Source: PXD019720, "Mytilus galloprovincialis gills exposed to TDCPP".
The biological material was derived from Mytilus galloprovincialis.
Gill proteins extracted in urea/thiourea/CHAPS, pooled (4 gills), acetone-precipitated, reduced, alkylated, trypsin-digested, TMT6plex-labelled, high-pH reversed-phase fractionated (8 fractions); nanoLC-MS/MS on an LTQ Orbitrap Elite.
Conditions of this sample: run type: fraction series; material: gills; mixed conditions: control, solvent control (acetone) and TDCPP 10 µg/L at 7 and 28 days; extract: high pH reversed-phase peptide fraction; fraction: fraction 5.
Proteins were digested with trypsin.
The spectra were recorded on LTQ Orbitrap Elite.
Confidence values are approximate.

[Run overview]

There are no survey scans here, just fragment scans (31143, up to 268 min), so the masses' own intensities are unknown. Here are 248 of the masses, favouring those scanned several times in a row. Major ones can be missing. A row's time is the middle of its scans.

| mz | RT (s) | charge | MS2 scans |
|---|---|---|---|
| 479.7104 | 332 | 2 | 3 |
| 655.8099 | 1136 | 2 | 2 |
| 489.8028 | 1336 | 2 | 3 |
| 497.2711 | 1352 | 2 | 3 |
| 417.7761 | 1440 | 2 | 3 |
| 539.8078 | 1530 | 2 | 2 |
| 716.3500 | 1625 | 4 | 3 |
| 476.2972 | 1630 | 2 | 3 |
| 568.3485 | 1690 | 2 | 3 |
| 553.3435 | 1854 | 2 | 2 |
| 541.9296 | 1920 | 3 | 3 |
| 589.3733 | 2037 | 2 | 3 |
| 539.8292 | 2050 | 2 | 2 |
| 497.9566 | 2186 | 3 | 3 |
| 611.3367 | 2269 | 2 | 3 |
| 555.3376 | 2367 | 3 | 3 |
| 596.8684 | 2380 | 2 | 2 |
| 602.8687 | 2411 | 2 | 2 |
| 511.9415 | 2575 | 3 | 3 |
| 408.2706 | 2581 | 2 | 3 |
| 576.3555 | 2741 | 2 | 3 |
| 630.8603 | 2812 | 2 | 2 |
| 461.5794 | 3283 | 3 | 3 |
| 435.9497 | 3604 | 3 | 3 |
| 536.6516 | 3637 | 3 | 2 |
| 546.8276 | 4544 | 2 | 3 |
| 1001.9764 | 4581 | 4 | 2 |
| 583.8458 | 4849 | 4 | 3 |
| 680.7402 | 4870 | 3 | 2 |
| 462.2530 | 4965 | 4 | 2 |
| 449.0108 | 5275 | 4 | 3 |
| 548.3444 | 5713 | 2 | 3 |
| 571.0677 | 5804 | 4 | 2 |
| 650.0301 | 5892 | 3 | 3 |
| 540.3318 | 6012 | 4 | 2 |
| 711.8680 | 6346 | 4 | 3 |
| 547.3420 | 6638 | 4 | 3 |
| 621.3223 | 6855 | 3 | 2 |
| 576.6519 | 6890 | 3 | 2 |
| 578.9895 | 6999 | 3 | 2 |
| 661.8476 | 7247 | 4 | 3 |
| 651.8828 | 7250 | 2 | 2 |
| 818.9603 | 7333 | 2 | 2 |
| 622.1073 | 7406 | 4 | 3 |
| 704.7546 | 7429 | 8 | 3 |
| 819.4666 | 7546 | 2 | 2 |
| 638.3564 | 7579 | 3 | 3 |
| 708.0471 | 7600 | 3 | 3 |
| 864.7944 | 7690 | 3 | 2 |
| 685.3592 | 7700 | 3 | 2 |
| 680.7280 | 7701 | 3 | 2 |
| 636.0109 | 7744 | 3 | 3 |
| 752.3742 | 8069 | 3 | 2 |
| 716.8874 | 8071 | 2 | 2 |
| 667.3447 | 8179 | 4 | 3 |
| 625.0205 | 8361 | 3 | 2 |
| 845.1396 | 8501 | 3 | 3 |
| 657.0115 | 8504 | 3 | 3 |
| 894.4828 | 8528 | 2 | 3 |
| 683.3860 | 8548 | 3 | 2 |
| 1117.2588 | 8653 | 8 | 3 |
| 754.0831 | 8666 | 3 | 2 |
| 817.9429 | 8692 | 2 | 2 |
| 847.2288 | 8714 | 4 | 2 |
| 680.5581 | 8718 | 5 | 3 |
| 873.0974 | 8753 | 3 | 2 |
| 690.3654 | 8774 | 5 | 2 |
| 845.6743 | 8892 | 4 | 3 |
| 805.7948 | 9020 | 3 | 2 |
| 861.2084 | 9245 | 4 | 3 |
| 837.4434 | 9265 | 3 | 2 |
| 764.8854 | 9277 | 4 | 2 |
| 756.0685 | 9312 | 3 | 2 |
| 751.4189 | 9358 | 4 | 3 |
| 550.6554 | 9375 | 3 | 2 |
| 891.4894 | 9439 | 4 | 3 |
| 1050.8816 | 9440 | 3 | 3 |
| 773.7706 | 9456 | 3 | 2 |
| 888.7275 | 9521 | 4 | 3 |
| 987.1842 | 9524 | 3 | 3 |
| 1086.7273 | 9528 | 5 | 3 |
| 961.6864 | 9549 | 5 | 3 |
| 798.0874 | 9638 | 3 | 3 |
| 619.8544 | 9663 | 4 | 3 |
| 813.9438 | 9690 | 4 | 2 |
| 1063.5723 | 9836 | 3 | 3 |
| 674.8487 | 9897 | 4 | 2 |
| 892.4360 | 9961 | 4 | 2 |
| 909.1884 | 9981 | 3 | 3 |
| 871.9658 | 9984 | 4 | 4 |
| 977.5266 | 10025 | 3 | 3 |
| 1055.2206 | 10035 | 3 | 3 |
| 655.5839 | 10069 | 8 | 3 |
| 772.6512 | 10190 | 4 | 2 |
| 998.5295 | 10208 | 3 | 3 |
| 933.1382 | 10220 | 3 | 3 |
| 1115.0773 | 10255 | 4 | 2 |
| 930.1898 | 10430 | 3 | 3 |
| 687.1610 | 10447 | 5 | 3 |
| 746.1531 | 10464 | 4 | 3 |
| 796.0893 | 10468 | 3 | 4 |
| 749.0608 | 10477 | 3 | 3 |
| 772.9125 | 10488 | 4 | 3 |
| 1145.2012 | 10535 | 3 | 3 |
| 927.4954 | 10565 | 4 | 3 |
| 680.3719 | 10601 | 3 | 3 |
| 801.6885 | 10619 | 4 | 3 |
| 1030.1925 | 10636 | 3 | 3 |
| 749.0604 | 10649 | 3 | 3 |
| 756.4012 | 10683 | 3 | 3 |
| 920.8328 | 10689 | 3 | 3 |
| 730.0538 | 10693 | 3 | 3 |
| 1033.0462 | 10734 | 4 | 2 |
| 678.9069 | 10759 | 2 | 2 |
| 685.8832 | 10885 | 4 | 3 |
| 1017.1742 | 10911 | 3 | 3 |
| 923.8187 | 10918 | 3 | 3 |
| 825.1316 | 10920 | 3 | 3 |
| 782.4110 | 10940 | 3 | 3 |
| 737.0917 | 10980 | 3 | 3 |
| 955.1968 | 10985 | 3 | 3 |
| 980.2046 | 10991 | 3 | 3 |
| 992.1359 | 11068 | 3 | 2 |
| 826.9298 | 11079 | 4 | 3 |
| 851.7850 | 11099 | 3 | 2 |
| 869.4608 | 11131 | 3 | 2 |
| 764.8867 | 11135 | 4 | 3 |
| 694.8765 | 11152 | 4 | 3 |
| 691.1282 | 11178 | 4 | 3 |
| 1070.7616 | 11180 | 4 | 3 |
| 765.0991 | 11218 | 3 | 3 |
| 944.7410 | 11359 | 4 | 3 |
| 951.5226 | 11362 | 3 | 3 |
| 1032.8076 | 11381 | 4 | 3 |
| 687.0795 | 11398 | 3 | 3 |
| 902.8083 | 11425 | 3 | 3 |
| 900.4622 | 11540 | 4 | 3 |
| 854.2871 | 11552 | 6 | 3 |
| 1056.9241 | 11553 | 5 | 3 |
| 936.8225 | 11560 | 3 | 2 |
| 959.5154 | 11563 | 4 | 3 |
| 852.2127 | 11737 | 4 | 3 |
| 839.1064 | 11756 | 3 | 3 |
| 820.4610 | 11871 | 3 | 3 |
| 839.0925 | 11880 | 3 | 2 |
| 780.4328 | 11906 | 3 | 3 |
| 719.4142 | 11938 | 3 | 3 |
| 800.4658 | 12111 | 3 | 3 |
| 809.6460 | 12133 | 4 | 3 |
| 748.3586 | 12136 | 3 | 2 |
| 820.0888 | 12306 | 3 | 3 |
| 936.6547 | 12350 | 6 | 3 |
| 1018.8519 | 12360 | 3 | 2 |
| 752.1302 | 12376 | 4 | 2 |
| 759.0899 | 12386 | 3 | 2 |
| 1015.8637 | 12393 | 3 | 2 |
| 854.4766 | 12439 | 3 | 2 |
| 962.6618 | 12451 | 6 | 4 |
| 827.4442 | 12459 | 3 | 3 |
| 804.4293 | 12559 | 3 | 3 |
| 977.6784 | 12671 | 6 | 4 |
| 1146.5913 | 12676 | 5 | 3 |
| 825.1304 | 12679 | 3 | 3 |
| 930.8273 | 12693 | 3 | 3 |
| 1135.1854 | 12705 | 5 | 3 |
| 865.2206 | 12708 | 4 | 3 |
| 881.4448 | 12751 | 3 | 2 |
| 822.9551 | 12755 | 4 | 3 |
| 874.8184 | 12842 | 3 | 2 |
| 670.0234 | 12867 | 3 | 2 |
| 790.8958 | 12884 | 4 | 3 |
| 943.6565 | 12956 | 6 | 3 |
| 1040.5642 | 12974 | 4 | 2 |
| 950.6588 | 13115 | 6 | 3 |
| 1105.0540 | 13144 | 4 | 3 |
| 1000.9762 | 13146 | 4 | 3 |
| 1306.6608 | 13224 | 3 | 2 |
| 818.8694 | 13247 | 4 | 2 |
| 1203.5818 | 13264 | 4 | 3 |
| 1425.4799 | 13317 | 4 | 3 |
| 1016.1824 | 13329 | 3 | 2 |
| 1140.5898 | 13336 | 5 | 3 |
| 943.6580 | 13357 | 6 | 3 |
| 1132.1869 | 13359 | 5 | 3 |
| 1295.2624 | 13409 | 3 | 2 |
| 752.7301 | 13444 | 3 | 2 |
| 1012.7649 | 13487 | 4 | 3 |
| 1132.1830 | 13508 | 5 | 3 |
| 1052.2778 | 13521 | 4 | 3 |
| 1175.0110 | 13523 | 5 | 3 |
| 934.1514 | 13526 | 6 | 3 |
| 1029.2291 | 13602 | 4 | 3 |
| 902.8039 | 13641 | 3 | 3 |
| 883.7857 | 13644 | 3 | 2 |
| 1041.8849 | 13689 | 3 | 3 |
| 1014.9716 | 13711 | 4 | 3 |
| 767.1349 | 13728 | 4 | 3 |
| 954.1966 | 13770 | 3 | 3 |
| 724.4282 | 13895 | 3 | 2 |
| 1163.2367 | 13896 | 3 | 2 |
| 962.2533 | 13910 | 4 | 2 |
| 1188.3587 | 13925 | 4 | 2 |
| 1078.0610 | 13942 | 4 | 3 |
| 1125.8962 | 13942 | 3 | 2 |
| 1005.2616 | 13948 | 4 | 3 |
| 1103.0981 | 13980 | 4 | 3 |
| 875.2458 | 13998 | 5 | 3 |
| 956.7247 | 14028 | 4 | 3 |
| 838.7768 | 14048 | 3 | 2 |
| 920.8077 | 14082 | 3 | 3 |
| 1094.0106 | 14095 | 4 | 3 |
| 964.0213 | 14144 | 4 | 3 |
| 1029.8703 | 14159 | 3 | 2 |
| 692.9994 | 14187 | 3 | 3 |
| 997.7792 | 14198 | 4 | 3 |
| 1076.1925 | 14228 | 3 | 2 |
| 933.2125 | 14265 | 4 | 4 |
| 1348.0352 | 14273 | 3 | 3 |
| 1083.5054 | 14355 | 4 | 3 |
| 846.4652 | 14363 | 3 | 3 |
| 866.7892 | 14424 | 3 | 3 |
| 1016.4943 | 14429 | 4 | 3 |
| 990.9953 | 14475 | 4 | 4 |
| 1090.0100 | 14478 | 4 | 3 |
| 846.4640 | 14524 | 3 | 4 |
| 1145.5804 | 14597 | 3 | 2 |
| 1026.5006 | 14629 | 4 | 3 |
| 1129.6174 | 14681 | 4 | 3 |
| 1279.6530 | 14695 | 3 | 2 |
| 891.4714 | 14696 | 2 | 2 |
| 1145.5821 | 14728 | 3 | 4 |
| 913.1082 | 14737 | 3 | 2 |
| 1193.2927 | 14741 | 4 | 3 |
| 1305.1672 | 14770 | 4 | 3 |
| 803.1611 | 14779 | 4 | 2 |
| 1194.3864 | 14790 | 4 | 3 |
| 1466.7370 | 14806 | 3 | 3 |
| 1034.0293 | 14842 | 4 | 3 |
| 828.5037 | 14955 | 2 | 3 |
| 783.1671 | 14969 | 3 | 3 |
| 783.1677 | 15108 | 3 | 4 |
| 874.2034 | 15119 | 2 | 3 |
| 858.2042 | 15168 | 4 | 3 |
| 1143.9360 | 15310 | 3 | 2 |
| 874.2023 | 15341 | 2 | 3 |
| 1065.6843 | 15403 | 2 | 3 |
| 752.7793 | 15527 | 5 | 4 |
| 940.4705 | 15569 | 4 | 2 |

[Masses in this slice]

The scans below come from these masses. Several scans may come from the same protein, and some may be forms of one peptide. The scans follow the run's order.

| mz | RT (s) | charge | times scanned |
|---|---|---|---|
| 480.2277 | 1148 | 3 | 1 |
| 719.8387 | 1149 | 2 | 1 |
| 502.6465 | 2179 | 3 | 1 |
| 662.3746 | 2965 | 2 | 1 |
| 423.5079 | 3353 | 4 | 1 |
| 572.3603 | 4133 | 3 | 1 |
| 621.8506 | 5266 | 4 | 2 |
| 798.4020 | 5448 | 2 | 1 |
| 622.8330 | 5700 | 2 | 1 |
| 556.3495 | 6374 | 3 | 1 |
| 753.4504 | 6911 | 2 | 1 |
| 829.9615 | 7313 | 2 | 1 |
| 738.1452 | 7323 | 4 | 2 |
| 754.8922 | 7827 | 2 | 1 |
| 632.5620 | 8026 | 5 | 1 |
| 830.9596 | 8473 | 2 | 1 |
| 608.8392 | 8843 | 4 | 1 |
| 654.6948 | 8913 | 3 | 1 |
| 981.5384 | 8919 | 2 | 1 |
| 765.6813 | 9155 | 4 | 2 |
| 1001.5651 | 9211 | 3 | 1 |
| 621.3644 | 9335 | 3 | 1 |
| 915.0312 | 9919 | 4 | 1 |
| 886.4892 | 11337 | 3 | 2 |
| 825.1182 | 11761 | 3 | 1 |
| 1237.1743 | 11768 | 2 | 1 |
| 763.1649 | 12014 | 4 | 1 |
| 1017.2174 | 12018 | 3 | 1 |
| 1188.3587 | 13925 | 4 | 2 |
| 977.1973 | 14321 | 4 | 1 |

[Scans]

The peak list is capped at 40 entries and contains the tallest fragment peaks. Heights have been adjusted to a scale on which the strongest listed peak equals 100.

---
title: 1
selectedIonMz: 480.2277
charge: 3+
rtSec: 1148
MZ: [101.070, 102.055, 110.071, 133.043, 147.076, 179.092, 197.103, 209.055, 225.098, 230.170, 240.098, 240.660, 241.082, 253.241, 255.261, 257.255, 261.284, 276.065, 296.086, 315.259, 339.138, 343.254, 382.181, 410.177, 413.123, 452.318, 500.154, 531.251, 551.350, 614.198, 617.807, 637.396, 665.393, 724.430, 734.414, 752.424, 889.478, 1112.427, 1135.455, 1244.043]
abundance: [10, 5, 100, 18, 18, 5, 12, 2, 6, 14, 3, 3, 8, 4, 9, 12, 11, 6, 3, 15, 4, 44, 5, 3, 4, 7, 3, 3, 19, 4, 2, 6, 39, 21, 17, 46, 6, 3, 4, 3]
Suggested sequence: (+229.16)-LHANSHC(+57.02)DQQ
Probability: 99%
Protein: C-type lectin domain-containing protein (MGAL_10B066371, A0A8B6DQ42)
Explained peaks: 101.070 [Q immonium], 110.071 [H immonium], 133.043 [C(cam) immonium], 147.076 [y1], 197.103 [int. SH-28], 225.098 [int. SH], 230.170 [whole tag], 240.660 [b2(2+)], 276.065 [int. C(+57.02)D], 315.259 [a1], 339.138 [int. NSH], 343.254 [b1], 410.177 [int. HANS], 413.123 [int. HC(+57.02)D], 452.318 [a2], 500.154 [int. SHC(+57.02)D], 551.350 [b3], 637.396 [a4], 665.393 [b4], 724.430 [a5], 734.414 [b5-18], 752.424 [b5], 889.478 [b6]

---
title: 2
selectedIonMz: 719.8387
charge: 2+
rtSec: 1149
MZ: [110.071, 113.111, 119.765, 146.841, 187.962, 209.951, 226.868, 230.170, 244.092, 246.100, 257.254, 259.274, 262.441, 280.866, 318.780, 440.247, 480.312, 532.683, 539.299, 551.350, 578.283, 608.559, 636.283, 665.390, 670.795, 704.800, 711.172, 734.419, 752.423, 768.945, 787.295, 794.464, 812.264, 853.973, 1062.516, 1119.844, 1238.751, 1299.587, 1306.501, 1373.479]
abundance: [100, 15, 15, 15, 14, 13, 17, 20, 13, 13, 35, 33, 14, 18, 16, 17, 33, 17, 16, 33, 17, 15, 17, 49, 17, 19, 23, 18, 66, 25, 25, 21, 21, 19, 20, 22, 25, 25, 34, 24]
Same neutral mass as scan 1, in a different charge state and at about the same time. The peaks in common include scan 1's b3, b4 and b5.
Suggested sequence: (+229.16)-LHANSHC(+57.02)DQQ
Probability: 80%
Runners-up: another sequence or form - 20%
Protein: C-type lectin domain-containing protein (MGAL_10B066371, A0A8B6DQ42), if the peptide is right
Explained peaks: 110.071 [H immonium], 230.170 [whole tag], 480.312 [b2], 551.350 [b3], 665.390 [b4], 734.419 [b5-18], 752.423 [b5]

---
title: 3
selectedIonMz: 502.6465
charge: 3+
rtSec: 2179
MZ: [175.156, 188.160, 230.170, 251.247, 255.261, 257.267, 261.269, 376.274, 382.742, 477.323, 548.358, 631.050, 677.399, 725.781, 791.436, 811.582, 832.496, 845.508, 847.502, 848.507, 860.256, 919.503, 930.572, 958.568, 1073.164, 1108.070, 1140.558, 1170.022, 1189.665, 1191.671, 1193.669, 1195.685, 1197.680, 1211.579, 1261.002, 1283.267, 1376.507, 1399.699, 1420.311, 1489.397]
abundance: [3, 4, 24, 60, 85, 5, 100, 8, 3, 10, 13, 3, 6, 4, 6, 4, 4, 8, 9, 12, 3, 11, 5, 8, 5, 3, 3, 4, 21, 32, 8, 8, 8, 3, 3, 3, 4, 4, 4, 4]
Suggested sequence: (+229.16)-K(+229.16)GANEATK(+229.16)
Probability: 90%
Protein: Hexosyltransferase (MGAL_10B061145, A0A8B6H139)
Explained peaks: 230.170 [whole tag], 376.274 [y1], 477.323 [y2], 548.358 [y3], 677.399 [y4], 791.436 [y5], 919.503 [y7], 930.572 [a5], 958.568 [b5]

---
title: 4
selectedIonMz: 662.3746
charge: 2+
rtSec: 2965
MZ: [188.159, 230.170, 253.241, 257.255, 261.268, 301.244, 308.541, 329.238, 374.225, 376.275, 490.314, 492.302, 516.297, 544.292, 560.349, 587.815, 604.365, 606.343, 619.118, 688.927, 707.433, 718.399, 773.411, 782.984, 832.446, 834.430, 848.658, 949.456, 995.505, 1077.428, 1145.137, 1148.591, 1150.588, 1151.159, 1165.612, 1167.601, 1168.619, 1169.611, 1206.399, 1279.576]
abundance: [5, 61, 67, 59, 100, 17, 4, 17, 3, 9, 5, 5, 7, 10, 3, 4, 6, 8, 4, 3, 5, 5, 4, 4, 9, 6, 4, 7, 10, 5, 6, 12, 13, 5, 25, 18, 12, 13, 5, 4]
Suggested sequence: (+229.16)-VYNNNNK(+229.16)
Probability: 99%
Protein: Uncharacterized protein (MGAL_10B060904, A0A8B6ECQ5)
Explained peaks: 230.170 [whole tag], 301.244 [a1], 329.238 [b1], 376.275 [y1], 490.314 [y2], 492.302 [b2], 604.365 [y3], 606.343 [b3], 718.399 [y4], 832.446 [y5], 834.430 [b5], 995.505 [y6]

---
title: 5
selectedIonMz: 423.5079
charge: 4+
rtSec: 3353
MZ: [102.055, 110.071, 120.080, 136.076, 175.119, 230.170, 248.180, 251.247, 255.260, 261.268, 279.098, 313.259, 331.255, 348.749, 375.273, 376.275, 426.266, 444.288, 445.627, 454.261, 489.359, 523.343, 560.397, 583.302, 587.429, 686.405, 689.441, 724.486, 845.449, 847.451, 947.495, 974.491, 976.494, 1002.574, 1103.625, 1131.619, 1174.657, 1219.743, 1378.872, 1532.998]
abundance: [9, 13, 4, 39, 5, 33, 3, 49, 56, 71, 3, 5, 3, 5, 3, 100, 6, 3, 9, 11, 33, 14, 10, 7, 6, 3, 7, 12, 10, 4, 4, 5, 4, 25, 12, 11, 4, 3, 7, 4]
Suggested sequence: (+229.16)-K(+229.16)HYDEAIK(+229.16)
Probability: 99%
Protein: Stress-induced-phosphoprotein 1 (MGAL_10B006565, A0A8B6HJH3)
Explained peaks: 102.055 [E immonium], 110.071 [H immonium], 136.076 [Y immonium], 230.170 [whole tag], 279.098 [int. YD], 376.275 [y1], 489.359 [y2], 560.397 [y3], 587.429 [b1], 689.441 [y4], 724.486 [b2], 1002.574 [b4], 1103.625 [a5], 1131.619 [b5]

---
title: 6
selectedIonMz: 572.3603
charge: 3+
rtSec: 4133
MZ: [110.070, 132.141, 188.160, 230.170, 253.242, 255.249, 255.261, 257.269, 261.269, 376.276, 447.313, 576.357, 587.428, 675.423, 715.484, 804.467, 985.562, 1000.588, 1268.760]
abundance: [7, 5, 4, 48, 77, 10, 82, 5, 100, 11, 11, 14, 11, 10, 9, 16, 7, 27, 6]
Suggested sequence: (+229.16)-K(+229.16)QPVEVEAK(+229.16)
Probability: 99%
Protein: Uncharacterized protein (MGAL_10B053203, A0A8B6FKL3)
Explained peaks: 230.170 [whole tag], 376.276 [y1], 447.313 [y2], 576.357 [y3], 587.428 [b1], 675.423 [y4], 715.484 [b2], 804.467 [y5], 1000.588 [y7], 1268.760 [b7]

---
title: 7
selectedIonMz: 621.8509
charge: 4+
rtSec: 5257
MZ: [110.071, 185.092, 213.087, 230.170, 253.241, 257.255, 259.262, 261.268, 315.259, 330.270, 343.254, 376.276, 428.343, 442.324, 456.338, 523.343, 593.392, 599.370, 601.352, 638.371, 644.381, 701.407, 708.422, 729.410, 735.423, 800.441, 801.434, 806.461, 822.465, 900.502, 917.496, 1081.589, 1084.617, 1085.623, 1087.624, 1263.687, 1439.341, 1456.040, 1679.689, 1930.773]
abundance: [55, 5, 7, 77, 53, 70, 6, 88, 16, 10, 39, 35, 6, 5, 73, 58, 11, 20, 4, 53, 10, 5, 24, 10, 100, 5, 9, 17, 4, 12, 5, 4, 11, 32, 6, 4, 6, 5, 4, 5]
Suggested sequence: (+229.16)-IIHDNQNK(+229.16)EQAPDFK(+229.16)
Probability: 99%
Protein: Uncharacterized protein (MGAL_10B060904, A0A8B6ECQ5)
Explained peaks: 110.071 [H immonium], 185.092 [int. PD-28], 213.087 [int. PD], 230.170 [whole tag], 315.259 [a1], 343.254 [b1], 376.276 [y1], 428.343 [a2], 456.338 [b2], 523.343 [y2], 593.392 [b3], 601.352 [int. NK(+229.16)E], 638.371 [y3], 708.422 [b4], 729.410 [int. QNK(+229.16)E], 735.423 [y4], 806.461 [y5], 822.465 [b5], 917.496 [y6-17]

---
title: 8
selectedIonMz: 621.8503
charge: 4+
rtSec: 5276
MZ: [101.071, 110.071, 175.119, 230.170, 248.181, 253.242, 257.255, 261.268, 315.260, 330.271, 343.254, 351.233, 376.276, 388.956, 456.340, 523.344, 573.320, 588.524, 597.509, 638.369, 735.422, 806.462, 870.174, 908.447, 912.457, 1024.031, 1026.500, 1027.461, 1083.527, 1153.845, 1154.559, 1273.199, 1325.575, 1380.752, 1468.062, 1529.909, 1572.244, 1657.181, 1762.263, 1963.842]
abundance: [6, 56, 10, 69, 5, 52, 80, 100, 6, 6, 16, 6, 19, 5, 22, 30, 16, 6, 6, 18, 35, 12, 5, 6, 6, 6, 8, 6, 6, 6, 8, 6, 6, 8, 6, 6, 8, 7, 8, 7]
The same precursor as scan 7 and at about the same time. The peaks in common include that scan's b1, b2, y1, y2, y3, y4 and y5.
Suggested sequence: (+229.16)-IIHDNQNK(+229.16)EQAPDFK(+229.16)
Probability: 99%
Protein: Uncharacterized protein (MGAL_10B060904, A0A8B6ECQ5)
Explained peaks: 101.071 [Q immonium], 110.071 [H immonium], 230.170 [whole tag], 315.260 [a1], 343.254 [b1], 376.276 [y1], 456.340 [b2], 523.344 [y2], 638.369 [y3], 735.422 [y4], 806.462 [y5]

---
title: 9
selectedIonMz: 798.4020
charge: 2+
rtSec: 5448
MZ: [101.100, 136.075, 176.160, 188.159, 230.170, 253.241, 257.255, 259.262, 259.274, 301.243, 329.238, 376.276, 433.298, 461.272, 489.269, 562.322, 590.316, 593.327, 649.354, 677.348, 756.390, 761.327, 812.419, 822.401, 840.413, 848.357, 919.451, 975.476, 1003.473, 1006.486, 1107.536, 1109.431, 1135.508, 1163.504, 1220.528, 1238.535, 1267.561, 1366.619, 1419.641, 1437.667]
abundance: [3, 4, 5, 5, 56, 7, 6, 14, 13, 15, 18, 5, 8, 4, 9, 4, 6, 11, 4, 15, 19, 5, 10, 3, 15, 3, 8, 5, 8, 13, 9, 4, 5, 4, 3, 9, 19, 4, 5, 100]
Suggested sequence: (+229.16)-VC(+57.02)TSYYC(+57.02)GK(+229.16)
Probability: 99%
Protein: Myticin C isoform k (G3EST5)
Explained peaks: 136.075 [Y immonium], 230.170 [whole tag], 301.243 [a1], 329.238 [b1], 376.276 [y1], 433.298 [y2], 461.272 [a2], 489.269 [b2], 562.322 [a3], 590.316 [b3], 593.327 [y3], 649.354 [a4], 677.348 [b4], 756.390 [y4], 812.419 [a5], 822.401 [b5-18], 840.413 [b5], 919.451 [y5], 975.476 [a6], 1003.473 [b6], 1006.486 [y6], 1107.536 [y7], 1135.508 [a7], 1163.504 [b7], 1220.528 [b8], 1267.561 [y8]

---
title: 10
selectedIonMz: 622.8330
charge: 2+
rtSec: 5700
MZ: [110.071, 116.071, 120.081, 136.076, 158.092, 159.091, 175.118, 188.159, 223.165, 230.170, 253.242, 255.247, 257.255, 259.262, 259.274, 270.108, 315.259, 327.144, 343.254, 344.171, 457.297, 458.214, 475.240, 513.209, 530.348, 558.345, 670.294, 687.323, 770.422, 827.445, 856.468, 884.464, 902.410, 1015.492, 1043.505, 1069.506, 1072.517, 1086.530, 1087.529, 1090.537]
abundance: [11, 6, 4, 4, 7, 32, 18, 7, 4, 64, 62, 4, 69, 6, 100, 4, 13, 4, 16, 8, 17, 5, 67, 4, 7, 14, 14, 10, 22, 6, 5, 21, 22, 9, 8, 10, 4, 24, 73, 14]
Suggested sequence: (+229.16)-LNTPN(+0.98)GGWR
Probability: 99%
Protein: Large ribosomal subunit protein uL30 (MGAL_10B033177, A0A8B6E6I0)
Explained peaks: 158.092 [y1-17], 159.091 [W immonium], 175.118 [y1], 230.170 [whole tag], 270.108 [int. PN(+0.98)G], 315.259 [a1], 343.254 [b1], 344.171 [y2-17], 457.297 [b2], 458.214 [y4-17], 475.240 [y4], 513.209 [int. PN(+0.98)GGW], 530.348 [a3], 558.345 [b3], 670.294 [y6-17], 687.323 [y6], 770.422 [b5], 827.445 [b6], 856.468 [a7], 884.464 [b7], 902.410 [y8]

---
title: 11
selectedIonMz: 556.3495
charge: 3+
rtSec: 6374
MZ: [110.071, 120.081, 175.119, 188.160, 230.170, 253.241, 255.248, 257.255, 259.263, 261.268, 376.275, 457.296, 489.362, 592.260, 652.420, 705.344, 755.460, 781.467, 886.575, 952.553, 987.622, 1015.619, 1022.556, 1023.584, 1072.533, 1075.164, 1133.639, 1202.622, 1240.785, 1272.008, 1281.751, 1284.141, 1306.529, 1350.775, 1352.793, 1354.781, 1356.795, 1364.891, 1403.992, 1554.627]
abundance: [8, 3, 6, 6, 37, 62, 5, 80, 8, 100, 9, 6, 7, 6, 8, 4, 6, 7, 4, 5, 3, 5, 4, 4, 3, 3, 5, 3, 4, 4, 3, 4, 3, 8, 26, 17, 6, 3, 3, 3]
Suggested sequence: (+229.16)-GK(+229.16)LEEYIK(+229.16)
Probability: 90%
Protein: Polypeptide N-acetylgalactosaminyltransferase (MGAL_10B046217, A0A8B6DJV6)
Explained peaks: 230.170 [whole tag], 376.275 [y1], 489.362 [y2], 652.420 [y3], 781.467 [y4], 886.575 [b4], 987.622 [a5], 1015.619 [b5], 1023.584 [y6]

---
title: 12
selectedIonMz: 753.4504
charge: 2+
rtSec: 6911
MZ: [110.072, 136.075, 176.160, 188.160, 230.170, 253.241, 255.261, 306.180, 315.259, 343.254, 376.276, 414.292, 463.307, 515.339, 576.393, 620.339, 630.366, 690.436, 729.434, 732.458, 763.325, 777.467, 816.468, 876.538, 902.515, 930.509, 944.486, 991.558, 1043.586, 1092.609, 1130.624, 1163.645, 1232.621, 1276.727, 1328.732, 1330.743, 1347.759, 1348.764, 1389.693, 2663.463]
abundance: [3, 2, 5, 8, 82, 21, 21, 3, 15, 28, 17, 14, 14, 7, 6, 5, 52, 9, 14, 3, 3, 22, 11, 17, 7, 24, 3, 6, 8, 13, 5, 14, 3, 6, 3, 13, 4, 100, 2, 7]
Suggested sequence: (+229.16)-GEITSVNLSK(+229.16)
Probability: 45%
Runners-up: (+229.16)-GEITVSNLSK(+229.16) - 40%; another sequence or form - 15%
These differ by one swap of neighbours.
Protein: Disease resistance R13L4/SHOC-2-like LRR domain-containing protein (MGAL_10B024349, A0A8B6CF87), if the peptide is right
Explained peaks, taking the likeliest candidate: 230.170 [whole tag], 376.276 [y1], 463.307 [y2], 576.393 [y3], 630.366 [b4], 690.436 [y4], 816.468 [b6], 876.538 [y6], 902.515 [a7], 930.509 [b7], 1043.586 [b8], 1130.624 [b9]

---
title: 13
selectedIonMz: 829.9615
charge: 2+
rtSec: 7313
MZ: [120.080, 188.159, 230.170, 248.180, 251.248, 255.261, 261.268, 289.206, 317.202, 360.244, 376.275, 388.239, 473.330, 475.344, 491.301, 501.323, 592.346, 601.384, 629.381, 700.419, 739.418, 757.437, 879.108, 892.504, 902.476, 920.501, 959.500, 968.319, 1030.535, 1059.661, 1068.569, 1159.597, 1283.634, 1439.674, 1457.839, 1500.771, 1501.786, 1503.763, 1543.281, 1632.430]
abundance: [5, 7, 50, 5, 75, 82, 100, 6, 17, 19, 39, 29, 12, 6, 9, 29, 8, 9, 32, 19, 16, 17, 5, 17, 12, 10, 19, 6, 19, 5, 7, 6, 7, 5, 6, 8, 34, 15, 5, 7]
Suggested sequence: (+229.16)-SALQAGYFTDK(+229.16)
Probability: 99%
Protein: Cilia-and flagella-associated protein 96 (MGAL_10B017616, A0A8B6EGF0)
Explained peaks: 120.080 [F immonium], 230.170 [whole tag], 289.206 [a1], 317.202 [b1], 360.244 [a2], 376.275 [y1], 388.239 [b2], 473.330 [a3], 491.301 [y2], 501.323 [b3], 592.346 [y3], 601.384 [a4], 629.381 [b4], 700.419 [b5], 739.418 [y4], 757.437 [b6], 892.504 [a7], 902.476 [y5], 920.501 [b7], 959.500 [y6], 1030.535 [y7], 1283.634 [b10]

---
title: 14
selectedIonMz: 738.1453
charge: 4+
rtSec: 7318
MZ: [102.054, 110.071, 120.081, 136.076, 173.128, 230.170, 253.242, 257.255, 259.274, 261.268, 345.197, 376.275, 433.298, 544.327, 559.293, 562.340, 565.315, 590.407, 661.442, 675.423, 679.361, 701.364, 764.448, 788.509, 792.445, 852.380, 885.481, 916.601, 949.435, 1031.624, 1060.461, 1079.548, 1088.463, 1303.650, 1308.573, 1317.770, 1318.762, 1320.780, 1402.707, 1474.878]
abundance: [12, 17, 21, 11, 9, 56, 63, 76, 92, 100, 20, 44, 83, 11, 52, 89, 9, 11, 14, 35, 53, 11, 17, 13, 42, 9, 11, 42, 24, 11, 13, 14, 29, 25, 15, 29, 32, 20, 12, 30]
Suggested sequence: YNTEDK(+229.16)VSHVSTGGGASLELLEGK(+229.16)
Probability: 90%
Protein: Phosphoglycerate kinase (MGAL_10B030257, A0A8B6G107)
Explained peaks: 102.054 [E immonium], 110.071 [H immonium], 136.076 [Y immonium], 230.170 [whole tag], 376.275 [y1], 433.298 [y2], 544.327 [y3-18], 562.340 [y3], 675.423 [y4], 788.509 [y5], 1079.548 [b7], 1303.650 [b9], 1402.707 [b10]

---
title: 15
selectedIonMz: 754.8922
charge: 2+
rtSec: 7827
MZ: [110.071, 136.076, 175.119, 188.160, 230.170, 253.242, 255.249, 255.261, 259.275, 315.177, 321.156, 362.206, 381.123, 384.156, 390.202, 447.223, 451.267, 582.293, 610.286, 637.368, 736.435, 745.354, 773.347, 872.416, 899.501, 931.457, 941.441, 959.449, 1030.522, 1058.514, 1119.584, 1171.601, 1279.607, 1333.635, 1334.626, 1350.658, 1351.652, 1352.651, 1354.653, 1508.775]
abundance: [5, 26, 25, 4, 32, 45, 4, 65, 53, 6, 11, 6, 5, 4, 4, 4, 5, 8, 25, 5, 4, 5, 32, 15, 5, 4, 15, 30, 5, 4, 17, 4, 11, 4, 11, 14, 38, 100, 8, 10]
Suggested sequence: (+229.16)-C(+57.02)GYYVSVLYR
Probability: 99%
Protein: Mytilin B (Q9Y0B1)
Explained peaks: 136.076 [Y immonium], 175.119 [y1], 230.170 [whole tag], 321.156 [y2-17], 362.206 [a1], 384.156 [int. GYY], 390.202 [b1], 447.223 [b2], 451.267 [y3], 582.293 [a3], 610.286 [b3], 637.368 [y5], 736.435 [y6], 745.354 [a4], 773.347 [b4], 872.416 [b5], 899.501 [y7], 931.457 [a6], 941.441 [b6-18], 959.449 [b6], 1030.522 [a7], 1058.514 [b7], 1119.584 [y9], 1171.601 [b8], 1508.775 [parent]

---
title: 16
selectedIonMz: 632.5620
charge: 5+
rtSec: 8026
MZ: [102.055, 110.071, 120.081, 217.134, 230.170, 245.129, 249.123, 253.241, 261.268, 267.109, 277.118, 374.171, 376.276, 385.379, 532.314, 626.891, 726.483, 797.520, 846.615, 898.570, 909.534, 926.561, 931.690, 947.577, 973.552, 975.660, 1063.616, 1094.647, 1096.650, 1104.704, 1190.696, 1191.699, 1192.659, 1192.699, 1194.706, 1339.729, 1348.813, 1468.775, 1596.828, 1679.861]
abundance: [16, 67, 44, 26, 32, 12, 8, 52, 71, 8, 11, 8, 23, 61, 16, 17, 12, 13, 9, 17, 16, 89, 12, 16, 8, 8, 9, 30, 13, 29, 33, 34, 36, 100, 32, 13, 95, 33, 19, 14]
Suggested sequence: (+229.16)-RQIVAEHEFEAGTLPFEELK(+229.16)K(+229.16)
Probability: 99%
Protein: Cofilin (MGAL_10B014486, A0A8B6CVU1)
Explained peaks: 102.055 [E immonium], 110.071 [H immonium], 120.081 [F immonium], 217.134 [int. PF-28], 230.170 [whole tag], 245.129 [int. PF], 249.123 [int. EF-28], 267.109 [int. EH], 277.118 [int. EF], 374.171 [int. PFE], 376.276 [y1], 532.314 [b7(2+)], 726.483 [b4], 797.520 [b5], 846.615 [y3], 898.570 [a6], 909.534 [b6-17], 926.561 [b6], 973.552 [int. PFEELK(+229.16)], 975.660 [y4], 1063.616 [b7], 1104.704 [y5], 1192.659 [b8], 1339.729 [b9], 1348.813 [y7], 1468.775 [b10], 1596.828 [b12], 1679.861 [b13-18]

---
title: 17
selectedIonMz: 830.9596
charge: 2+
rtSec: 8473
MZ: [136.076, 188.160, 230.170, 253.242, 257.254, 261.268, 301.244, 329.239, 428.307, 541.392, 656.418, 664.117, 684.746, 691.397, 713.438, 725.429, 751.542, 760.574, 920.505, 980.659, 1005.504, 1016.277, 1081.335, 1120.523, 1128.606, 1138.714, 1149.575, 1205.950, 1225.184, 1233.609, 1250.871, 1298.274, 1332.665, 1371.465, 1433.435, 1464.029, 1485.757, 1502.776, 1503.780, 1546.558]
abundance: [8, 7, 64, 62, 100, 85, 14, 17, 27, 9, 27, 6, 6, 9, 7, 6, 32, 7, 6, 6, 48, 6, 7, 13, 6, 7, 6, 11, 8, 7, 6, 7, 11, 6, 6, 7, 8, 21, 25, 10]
Suggested sequence: (+229.16)-VVLDGPC(+57.02)WEK(+229.16)
Probability: 99%
Protein: Uncharacterized protein (MGAL_10B040734, A0A8B6CZT4)
Explained peaks: 230.170 [whole tag], 301.244 [a1], 329.239 [b1], 428.307 [b2], 541.392 [b3], 656.418 [b4], 691.397 [y3], 713.438 [b5], 1005.504 [y6], 1120.523 [y7], 1233.609 [y8]

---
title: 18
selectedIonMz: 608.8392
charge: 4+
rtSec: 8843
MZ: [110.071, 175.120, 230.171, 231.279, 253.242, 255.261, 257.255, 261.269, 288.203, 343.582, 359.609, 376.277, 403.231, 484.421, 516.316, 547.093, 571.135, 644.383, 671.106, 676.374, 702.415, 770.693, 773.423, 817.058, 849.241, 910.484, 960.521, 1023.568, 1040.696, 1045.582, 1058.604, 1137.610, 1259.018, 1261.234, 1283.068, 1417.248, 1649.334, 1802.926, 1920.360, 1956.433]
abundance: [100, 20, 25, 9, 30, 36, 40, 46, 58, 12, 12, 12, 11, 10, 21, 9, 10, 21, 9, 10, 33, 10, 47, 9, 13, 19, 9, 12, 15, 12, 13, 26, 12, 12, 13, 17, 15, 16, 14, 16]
Suggested sequence: (+229.16)-ELTAEHLNHLETLSVLDIR
Probability: 99%
Protein: Disease resistance R13L4/SHOC-2-like LRR domain-containing protein (MGAL_10B024349, A0A8B6CF87)
Explained peaks: 110.071 [H immonium], 175.120 [y1], 230.171 [whole tag], 288.203 [y2], 403.231 [y3], 516.316 [y4], 644.383 [b4], 702.415 [y6], 773.423 [b5], 910.484 [b6], 1023.568 [b7], 1045.582 [y9], 1137.610 [b8]

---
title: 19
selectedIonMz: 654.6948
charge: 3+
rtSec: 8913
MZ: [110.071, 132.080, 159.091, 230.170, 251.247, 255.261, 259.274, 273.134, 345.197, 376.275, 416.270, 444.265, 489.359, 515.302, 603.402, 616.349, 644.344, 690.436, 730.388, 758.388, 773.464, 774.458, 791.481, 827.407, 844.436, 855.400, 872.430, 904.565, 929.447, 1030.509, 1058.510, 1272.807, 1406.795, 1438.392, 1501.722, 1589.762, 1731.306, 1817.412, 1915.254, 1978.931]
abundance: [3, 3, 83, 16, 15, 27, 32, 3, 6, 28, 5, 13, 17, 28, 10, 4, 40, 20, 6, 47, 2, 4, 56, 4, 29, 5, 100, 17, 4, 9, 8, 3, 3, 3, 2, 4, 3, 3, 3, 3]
Suggested sequence: (+229.16)-DVAENNWITSNLK(+229.16)
Probability: 99%
Protein: C-type lectin domain-containing protein (MGAL_10B066371, A0A8B6DQ42)
Explained peaks: 159.091 [W immonium], 230.170 [whole tag], 345.197 [b1], 376.275 [y1], 416.270 [a2], 444.265 [b2], 489.359 [y2], 515.302 [b3], 603.402 [y3], 616.349 [a4], 644.344 [b4], 690.436 [y4], 730.388 [a5], 758.388 [b5], 773.464 [y5-18], 774.458 [y5-17], 791.481 [y5], 844.436 [a6], 855.400 [b6-17], 872.430 [b6], 904.565 [y6], 1030.509 [a7], 1058.510 [b7]

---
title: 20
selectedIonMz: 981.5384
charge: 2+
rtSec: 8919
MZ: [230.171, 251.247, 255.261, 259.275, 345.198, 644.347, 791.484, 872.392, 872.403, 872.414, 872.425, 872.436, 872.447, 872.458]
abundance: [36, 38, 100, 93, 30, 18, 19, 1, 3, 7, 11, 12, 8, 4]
The same neutral mass as scan 19, at another charge and at about the same time. Recurring here: scan 19's b1, b4, b6 and y5.
Suggested sequence: (+229.16)-DVAENNWITSNLK(+229.16)
Probability: 90%
Protein: C-type lectin domain-containing protein (MGAL_10B066371, A0A8B6DQ42)
Explained peaks: 230.171 [whole tag], 345.198 [b1], 644.347 [b4], 791.484 [y5], 872.436 [b6]

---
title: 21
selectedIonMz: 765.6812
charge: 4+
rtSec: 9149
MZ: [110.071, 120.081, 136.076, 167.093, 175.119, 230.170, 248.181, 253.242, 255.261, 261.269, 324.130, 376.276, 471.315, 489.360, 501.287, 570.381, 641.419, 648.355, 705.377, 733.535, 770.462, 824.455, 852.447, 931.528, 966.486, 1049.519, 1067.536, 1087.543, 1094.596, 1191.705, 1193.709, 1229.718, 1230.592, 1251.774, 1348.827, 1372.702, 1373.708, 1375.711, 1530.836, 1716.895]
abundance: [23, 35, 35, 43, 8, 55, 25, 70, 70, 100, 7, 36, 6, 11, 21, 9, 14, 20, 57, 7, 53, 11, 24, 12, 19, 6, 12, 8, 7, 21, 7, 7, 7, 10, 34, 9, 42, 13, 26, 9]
Suggested sequence: (+229.16)-QIVAEH(+57.02)EFEAGTLPFEELK(+229.16)K(+229.16)
Probability: 35%
Runners-up: another sequence or form - 65%
Protein: Cofilin (MGAL_10B014486, A0A8B6CVU1), if the peptide is right
Explained peaks: 110.071 [H immonium], 120.081 [F immonium], 230.170 [whole tag], 376.276 [y1], 471.315 [b2], 570.381 [b3], 641.419 [b4], 733.535 [y2], 770.462 [b5], 1251.774 [y6], 1348.827 [y7]

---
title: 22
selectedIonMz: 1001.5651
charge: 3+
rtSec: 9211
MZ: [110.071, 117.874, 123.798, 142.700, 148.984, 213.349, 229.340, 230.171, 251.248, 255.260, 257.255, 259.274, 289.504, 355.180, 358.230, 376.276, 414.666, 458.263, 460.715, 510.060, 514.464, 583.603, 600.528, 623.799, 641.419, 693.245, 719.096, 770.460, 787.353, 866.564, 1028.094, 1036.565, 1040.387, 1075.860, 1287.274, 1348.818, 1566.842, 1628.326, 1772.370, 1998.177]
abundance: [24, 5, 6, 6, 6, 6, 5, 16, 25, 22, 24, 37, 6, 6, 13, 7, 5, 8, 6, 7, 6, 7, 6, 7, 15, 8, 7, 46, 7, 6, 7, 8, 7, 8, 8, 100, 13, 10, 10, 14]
Against scan 16, the neutral mass is about 156.10 Da lighter. Shared peaks include that scan's y1 and y7. Moved by the same mass: that scan's b5 to 641.419 (b4 here), b6 to 770.460 (b5 here), b8 to 1036.565 (b7 here).
Suggested sequence: (+229.16)-QIVAEHEFEAGTLPFEELK(+229.16)K(+229.16)
Probability: 90%
Protein: Cofilin (MGAL_10B014486, A0A8B6CVU1)
Explained peaks: 110.071 [H immonium], 230.171 [whole tag], 358.230 [b1], 376.276 [y1], 641.419 [b4], 770.460 [b5], 1036.565 [b7], 1348.818 [y7]

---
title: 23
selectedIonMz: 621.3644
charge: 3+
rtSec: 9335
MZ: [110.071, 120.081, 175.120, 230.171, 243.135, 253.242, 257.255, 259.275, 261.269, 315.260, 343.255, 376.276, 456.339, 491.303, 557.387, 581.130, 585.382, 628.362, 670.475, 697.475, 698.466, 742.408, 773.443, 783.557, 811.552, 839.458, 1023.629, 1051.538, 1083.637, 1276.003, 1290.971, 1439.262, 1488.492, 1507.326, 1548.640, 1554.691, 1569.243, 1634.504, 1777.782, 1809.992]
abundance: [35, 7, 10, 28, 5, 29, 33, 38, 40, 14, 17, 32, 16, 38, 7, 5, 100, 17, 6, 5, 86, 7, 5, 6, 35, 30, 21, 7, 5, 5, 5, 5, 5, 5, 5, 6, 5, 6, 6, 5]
Suggested sequence: (+229.16)-LLELLPDPNHDK(+229.16)
Probability: 99%
Protein: BRO1 domain-containing protein (MGAL_10B054977, A0A8B6FYY2)
Explained peaks: 110.071 [H immonium], 230.171 [whole tag], 243.135 [int. LE], 315.260 [a1], 343.255 [b1], 376.276 [y1], 456.339 [b2], 491.303 [y2], 557.387 [a3], 585.382 [b3], 628.362 [y3], 670.475 [a4], 698.466 [b4], 742.408 [y4], 783.557 [a5], 811.552 [b5], 839.458 [y5], 1023.629 [b7], 1051.538 [y7]

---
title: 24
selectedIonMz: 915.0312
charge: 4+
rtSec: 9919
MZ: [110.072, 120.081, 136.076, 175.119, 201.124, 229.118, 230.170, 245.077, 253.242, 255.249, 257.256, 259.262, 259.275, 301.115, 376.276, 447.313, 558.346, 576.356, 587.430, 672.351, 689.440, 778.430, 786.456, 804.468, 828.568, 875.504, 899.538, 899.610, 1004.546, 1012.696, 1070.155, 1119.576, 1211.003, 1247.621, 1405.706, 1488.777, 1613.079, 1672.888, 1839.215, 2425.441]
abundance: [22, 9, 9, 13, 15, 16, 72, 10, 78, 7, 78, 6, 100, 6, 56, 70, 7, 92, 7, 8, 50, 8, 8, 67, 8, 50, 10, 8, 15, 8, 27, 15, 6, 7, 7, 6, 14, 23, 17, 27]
Suggested sequence: (+229.16)-K(+229.16)LQAIK(+229.16)IEVQANDLGDLDEADIEAK(+229.16) isolated at M+1
Probability: 99%
Protein: Cofilin (MGAL_10B014486, A0A8B6CVU1)
Explained peaks: 201.124 [int. EV-28], 229.118 [int. EV], 230.170 [whole tag], 245.077 [int. DE], 301.115 [int. AND], 376.276 [y1], 447.313 [y2], 558.346 [y3-18], 576.356 [y3], 587.430 [b1], 689.440 [y4], 786.456 [y5-18], 804.468 [y5], 828.568 [b3], 875.504 [y6], 899.610 [b4], 1004.546 [y7], 1012.696 [b5], 1070.155 [b13(2+)], 1119.576 [y8], 1839.215 [b10]

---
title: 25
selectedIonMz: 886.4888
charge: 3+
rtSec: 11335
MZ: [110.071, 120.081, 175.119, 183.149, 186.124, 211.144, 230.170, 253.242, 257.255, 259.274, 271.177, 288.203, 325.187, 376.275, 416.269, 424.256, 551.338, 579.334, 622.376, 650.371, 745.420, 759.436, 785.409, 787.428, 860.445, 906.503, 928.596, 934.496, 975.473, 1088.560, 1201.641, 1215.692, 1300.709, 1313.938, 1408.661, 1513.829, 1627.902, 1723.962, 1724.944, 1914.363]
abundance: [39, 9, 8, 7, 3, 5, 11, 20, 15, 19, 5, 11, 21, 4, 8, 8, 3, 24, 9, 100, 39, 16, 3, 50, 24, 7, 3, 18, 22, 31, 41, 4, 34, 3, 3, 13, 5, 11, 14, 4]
Suggested sequence: (+229.16)-SVYAHFPINVVLLDN(+0.98)GTAVEIR
Probability: 99%
Protein: Large ribosomal subunit protein uL6 (MGAL_10B005528, A0A8B6D5A0)
Explained peaks: 110.071 [H immonium], 120.081 [F immonium], 175.119 [y1], 183.149 [int. PI-28], 211.144 [int. PI], 230.170 [whole tag], 271.177 [y2-17], 288.203 [y2], 325.187 [int. PIN], 416.269 [b2], 424.256 [int. PINV], 551.338 [a3], 579.334 [b3], 622.376 [a4], 650.371 [b4], 745.420 [y7], 759.436 [a5], 787.428 [b5], 860.445 [y8], 906.503 [a6], 934.496 [b6], 975.473 [y9], 1088.560 [y10], 1201.641 [y11], 1300.709 [y12], 1513.829 [y14], 1723.962 [y16]

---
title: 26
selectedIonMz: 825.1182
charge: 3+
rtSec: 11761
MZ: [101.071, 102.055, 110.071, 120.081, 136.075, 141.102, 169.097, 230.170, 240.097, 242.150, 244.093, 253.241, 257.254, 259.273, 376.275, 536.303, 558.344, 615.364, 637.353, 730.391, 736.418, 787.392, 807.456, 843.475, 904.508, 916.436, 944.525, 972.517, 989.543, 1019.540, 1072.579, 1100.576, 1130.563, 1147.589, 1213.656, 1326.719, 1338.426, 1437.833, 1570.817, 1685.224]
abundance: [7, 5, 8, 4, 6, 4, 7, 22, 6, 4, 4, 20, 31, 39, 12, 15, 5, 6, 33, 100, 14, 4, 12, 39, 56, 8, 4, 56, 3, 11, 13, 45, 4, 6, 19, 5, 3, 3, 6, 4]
Suggested sequence: (+229.16)-TNLGDIEQLLQDPAVTC(+57.02)K(+229.16)
Probability: 99%
Protein: C-type lectin domain-containing protein (MGAL_10B066371, A0A8B6DQ42)
Explained peaks: 101.071 [Q immonium], 102.055 [E immonium], 141.102 [int. PA-28], 169.097 [int. PA], 230.170 [whole tag], 242.150 [int. QL], 244.093 [int. QD], 376.275 [y1], 536.303 [y2], 558.344 [b3], 615.364 [b4], 637.353 [y3], 730.391 [b5], 736.418 [y4], 807.456 [y5], 843.475 [b6], 904.508 [y6], 944.525 [a7], 972.517 [b7], 1019.540 [y7], 1072.579 [a8], 1100.576 [b8], 1130.563 [y8-17], 1147.589 [y8], 1213.656 [b9]

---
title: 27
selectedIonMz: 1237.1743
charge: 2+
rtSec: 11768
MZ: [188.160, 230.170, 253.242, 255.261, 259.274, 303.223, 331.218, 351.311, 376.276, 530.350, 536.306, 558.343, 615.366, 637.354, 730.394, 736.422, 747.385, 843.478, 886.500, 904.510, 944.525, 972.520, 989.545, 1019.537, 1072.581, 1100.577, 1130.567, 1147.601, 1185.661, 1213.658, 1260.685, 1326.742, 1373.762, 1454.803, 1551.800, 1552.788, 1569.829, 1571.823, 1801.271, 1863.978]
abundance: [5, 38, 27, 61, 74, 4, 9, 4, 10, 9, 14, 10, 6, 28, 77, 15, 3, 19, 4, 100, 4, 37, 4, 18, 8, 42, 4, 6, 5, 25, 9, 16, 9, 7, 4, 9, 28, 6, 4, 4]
Same neutral mass as scan 26, at another charge and at about the same time. The peaks in common include that scan's b9, y1, y2, y3, y4, y6, y7 and y8.
Suggested sequence: (+229.16)-TNLGDIEQLLQDPAVTC(+57.02)K(+229.16)
Probability: 99%
Protein: C-type lectin domain-containing protein (MGAL_10B066371, A0A8B6DQ42)
Explained peaks: 230.170 [whole tag], 303.223 [a1], 331.218 [b1], 376.276 [y1], 530.350 [a3], 536.306 [y2], 558.343 [b3], 615.366 [b4], 637.354 [y3], 730.394 [b5], 736.422 [y4], 843.478 [b6], 886.500 [y6-18], 904.510 [y6], 944.525 [a7], 972.520 [b7], 1019.537 [y7], 1072.581 [a8], 1100.577 [b8], 1130.567 [y8-17], 1147.601 [y8], 1185.661 [a9], 1213.658 [b9], 1260.685 [y9], 1326.742 [b10], 1373.762 [y10], 1454.803 [b11], 1569.829 [b12]

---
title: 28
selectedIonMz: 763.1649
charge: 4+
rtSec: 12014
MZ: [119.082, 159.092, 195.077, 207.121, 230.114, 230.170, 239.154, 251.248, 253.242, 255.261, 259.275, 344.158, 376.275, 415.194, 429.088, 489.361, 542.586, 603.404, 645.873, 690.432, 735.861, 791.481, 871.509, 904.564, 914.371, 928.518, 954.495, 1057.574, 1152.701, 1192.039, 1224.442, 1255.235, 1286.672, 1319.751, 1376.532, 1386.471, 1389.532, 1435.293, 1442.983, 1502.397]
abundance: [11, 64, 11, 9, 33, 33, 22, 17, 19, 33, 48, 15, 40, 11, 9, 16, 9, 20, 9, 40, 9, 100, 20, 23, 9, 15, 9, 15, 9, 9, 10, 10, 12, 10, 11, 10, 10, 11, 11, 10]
Compared with scan 19, the neutral mass is about 1087.57 Da heavier. The peaks in common include that scan's y1, y2, y3, y4, y5 and y6.
Suggested sequence: TQNAFLADVK(+229.16)DVAENNWITSNLK(+229.16)
Probability: 90%
Protein: C-type lectin domain-containing protein (MGAL_10B066371, A0A8B6DQ42)
Explained peaks: 159.092 [W immonium], 230.114 [b2], 230.170 [whole tag], 344.158 [b3], 376.275 [y1], 415.194 [b4], 489.361 [y2], 603.404 [y3], 690.432 [y4], 791.481 [y5], 904.564 [y6]

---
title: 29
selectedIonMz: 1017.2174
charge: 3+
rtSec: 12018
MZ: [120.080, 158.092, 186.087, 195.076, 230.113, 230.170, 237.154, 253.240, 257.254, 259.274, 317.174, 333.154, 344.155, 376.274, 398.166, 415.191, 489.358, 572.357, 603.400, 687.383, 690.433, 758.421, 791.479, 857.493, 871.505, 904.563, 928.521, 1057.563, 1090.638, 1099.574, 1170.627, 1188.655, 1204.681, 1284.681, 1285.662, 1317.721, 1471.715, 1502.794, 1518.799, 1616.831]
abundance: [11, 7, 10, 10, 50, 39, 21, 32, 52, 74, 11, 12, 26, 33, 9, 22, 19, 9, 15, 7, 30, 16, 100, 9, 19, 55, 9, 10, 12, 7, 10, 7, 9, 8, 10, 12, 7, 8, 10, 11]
Same neutral mass as scan 28, at another charge and at about the same time. The peaks in common include scan 28's b3, b4, y1, y2, y3, y4, y5 and y6.
Suggested sequence: TQNAFLADVK(+229.16)DVAENNWITSNLK(+229.16)
Probability: 99%
Protein: C-type lectin domain-containing protein (MGAL_10B066371, A0A8B6DQ42)
Explained peaks: 120.080 [F immonium], 158.092 [int. NA-28], 186.087 [int. NA], 230.113 [b2], 230.170 [whole tag], 333.154 [int. NAF], 344.155 [b3], 376.274 [y1], 398.166 [b4-17], 415.191 [b4], 489.358 [y2], 572.357 [int. DVK(+229.16)], 603.400 [y3], 687.383 [int. DVK(+229.16)D], 690.433 [y4], 791.479 [y5], 904.563 [y6], 1090.638 [y7], 1204.681 [y8], 1317.721 [b10], 1518.799 [y11]

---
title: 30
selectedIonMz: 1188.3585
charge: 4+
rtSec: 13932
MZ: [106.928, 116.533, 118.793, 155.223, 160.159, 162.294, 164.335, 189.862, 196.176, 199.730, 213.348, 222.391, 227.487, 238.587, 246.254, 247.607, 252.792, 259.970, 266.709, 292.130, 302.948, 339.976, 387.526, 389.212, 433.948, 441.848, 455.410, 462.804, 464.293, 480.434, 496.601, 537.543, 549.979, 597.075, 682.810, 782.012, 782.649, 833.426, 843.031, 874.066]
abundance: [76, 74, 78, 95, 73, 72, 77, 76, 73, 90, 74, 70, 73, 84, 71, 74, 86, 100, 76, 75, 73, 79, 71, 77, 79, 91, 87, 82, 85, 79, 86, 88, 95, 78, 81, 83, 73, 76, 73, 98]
Suggested sequence: not identified

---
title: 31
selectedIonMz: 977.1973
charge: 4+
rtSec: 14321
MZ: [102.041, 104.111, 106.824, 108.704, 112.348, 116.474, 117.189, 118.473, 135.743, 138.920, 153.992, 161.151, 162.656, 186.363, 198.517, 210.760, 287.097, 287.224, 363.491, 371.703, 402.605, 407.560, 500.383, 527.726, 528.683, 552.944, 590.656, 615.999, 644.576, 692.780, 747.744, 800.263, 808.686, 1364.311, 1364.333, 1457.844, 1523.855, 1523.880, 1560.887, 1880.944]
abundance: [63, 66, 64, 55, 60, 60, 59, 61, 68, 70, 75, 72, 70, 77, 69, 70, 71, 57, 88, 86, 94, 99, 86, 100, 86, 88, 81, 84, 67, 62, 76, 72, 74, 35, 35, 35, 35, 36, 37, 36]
Suggested sequence: unknown

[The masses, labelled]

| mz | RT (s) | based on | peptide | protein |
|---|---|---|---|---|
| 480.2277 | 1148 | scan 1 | (+229.16)-LHANSHC(+57.02)DQQ | C-type lectin domain-containing protein (A0A8B6DQ42) |
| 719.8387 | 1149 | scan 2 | (+229.16)-LHANSHC(+57.02)DQQ (uncertain) | C-type lectin domain-containing protein (A0A8B6DQ42), if the peptide is right |
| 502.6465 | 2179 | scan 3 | (+229.16)-K(+229.16)GANEATK(+229.16) | Hexosyltransferase (A0A8B6H139) |
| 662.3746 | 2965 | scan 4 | (+229.16)-VYNNNNK(+229.16) | Uncharacterized protein (A0A8B6ECQ5) |
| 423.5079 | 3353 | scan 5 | (+229.16)-K(+229.16)HYDEAIK(+229.16) | Stress-induced-phosphoprotein 1 (A0A8B6HJH3) |
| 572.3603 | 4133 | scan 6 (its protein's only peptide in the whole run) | (+229.16)-K(+229.16)QPVEVEAK(+229.16) | Uncharacterized protein (A0A8B6FKL3) (rests on one peptide) |
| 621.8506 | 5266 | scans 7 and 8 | (+229.16)-IIHDNQNK(+229.16)EQAPDFK(+229.16) | Uncharacterized protein (A0A8B6ECQ5) |
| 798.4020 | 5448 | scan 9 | (+229.16)-VC(+57.02)TSYYC(+57.02)GK(+229.16) | Myticin C isoform k (G3EST5) |
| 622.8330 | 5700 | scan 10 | (+229.16)-LNTPN(+0.98)GGWR | Large ribosomal subunit protein uL30 (A0A8B6E6I0) |
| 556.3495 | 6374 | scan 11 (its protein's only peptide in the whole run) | (+229.16)-GK(+229.16)LEEYIK(+229.16) | Polypeptide N-acetylgalactosaminyltransferase (A0A8B6DJV6) (rests on one peptide) |
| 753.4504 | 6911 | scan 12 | (+229.16)-GEITSVNLSK(+229.16) (only a guess) | Disease resistance R13L4/SHOC-2-like LRR domain-containing protein (A0A8B6CF87), if the peptide is right |
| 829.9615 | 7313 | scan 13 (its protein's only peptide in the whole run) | (+229.16)-SALQAGYFTDK(+229.16) | Cilia-and flagella-associated protein 96 (A0A8B6EGF0) (rests on one peptide) |
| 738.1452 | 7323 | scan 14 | YNTEDK(+229.16)VSHVSTGGGASLELLEGK(+229.16) | Phosphoglycerate kinase (A0A8B6G107) |
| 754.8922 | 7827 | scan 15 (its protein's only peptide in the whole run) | (+229.16)-C(+57.02)GYYVSVLYR | Mytilin B (Q9Y0B1) (rests on one peptide) |
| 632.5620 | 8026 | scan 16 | (+229.16)-RQIVAEHEFEAGTLPFEELK(+229.16)K(+229.16) | Cofilin (A0A8B6CVU1) |
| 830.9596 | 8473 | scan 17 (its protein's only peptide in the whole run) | (+229.16)-VVLDGPC(+57.02)WEK(+229.16) | Uncharacterized protein (A0A8B6CZT4) (rests on one peptide) |
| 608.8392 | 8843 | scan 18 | (+229.16)-ELTAEHLNHLETLSVLDIR | Disease resistance R13L4/SHOC-2-like LRR domain-containing protein (A0A8B6CF87) |
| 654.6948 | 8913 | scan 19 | (+229.16)-DVAENNWITSNLK(+229.16) | C-type lectin domain-containing protein (A0A8B6DQ42) |
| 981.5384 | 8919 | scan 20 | (+229.16)-DVAENNWITSNLK(+229.16) | C-type lectin domain-containing protein (A0A8B6DQ42) |
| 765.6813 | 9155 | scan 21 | (+229.16)-QIVAEH(+57.02)EFEAGTLPFEELK(+229.16)K(+229.16) (only a guess) | Cofilin (A0A8B6CVU1), if the peptide is right |
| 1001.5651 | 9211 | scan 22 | (+229.16)-QIVAEHEFEAGTLPFEELK(+229.16)K(+229.16) | Cofilin (A0A8B6CVU1) |
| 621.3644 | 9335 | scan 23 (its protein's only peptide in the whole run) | (+229.16)-LLELLPDPNHDK(+229.16) | BRO1 domain-containing protein (A0A8B6FYY2) (rests on one peptide) |
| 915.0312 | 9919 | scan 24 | (+229.16)-K(+229.16)LQAIK(+229.16)IEVQANDLGDLDEADIEAK(+229.16) isolated at M+1 | Cofilin (A0A8B6CVU1) |
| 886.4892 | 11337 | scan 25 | (+229.16)-SVYAHFPINVVLLDN(+0.98)GTAVEIR | Large ribosomal subunit protein uL6 (A0A8B6D5A0) |
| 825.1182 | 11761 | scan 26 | (+229.16)-TNLGDIEQLLQDPAVTC(+57.02)K(+229.16) | C-type lectin domain-containing protein (A0A8B6DQ42) |
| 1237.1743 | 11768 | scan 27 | (+229.16)-TNLGDIEQLLQDPAVTC(+57.02)K(+229.16) | C-type lectin domain-containing protein (A0A8B6DQ42) |
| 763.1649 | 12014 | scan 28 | TQNAFLADVK(+229.16)DVAENNWITSNLK(+229.16) | C-type lectin domain-containing protein (A0A8B6DQ42) |
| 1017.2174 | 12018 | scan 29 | TQNAFLADVK(+229.16)DVAENNWITSNLK(+229.16) | C-type lectin domain-containing protein (A0A8B6DQ42) |
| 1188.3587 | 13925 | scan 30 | unlabelled | - |
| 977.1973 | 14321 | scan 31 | unlabelled | - |

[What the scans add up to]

- Scans 1, 19, 20, 26, 27, 28 and 29: 4 peptides of C-type lectin domain-containing protein (MGAL_10B066371, A0A8B6DQ42). These scans cover residues 32-49, 78-100 and 175-184 of its 184 residues. Scan 2 may belong here too.
- Scans 4, 7 and 8: 2 peptides of Uncharacterized protein (MGAL_10B060904, A0A8B6ECQ5). These scans cover residues 528-542 and 999-1005 of its 1080 residues.
- Scans 16, 22 and 24: 3 peptides of Cofilin (MGAL_10B014486, A0A8B6CVU1). These scans cover residues 43-63 and 118-142 of its 146 residues. Scan 21 may belong here too.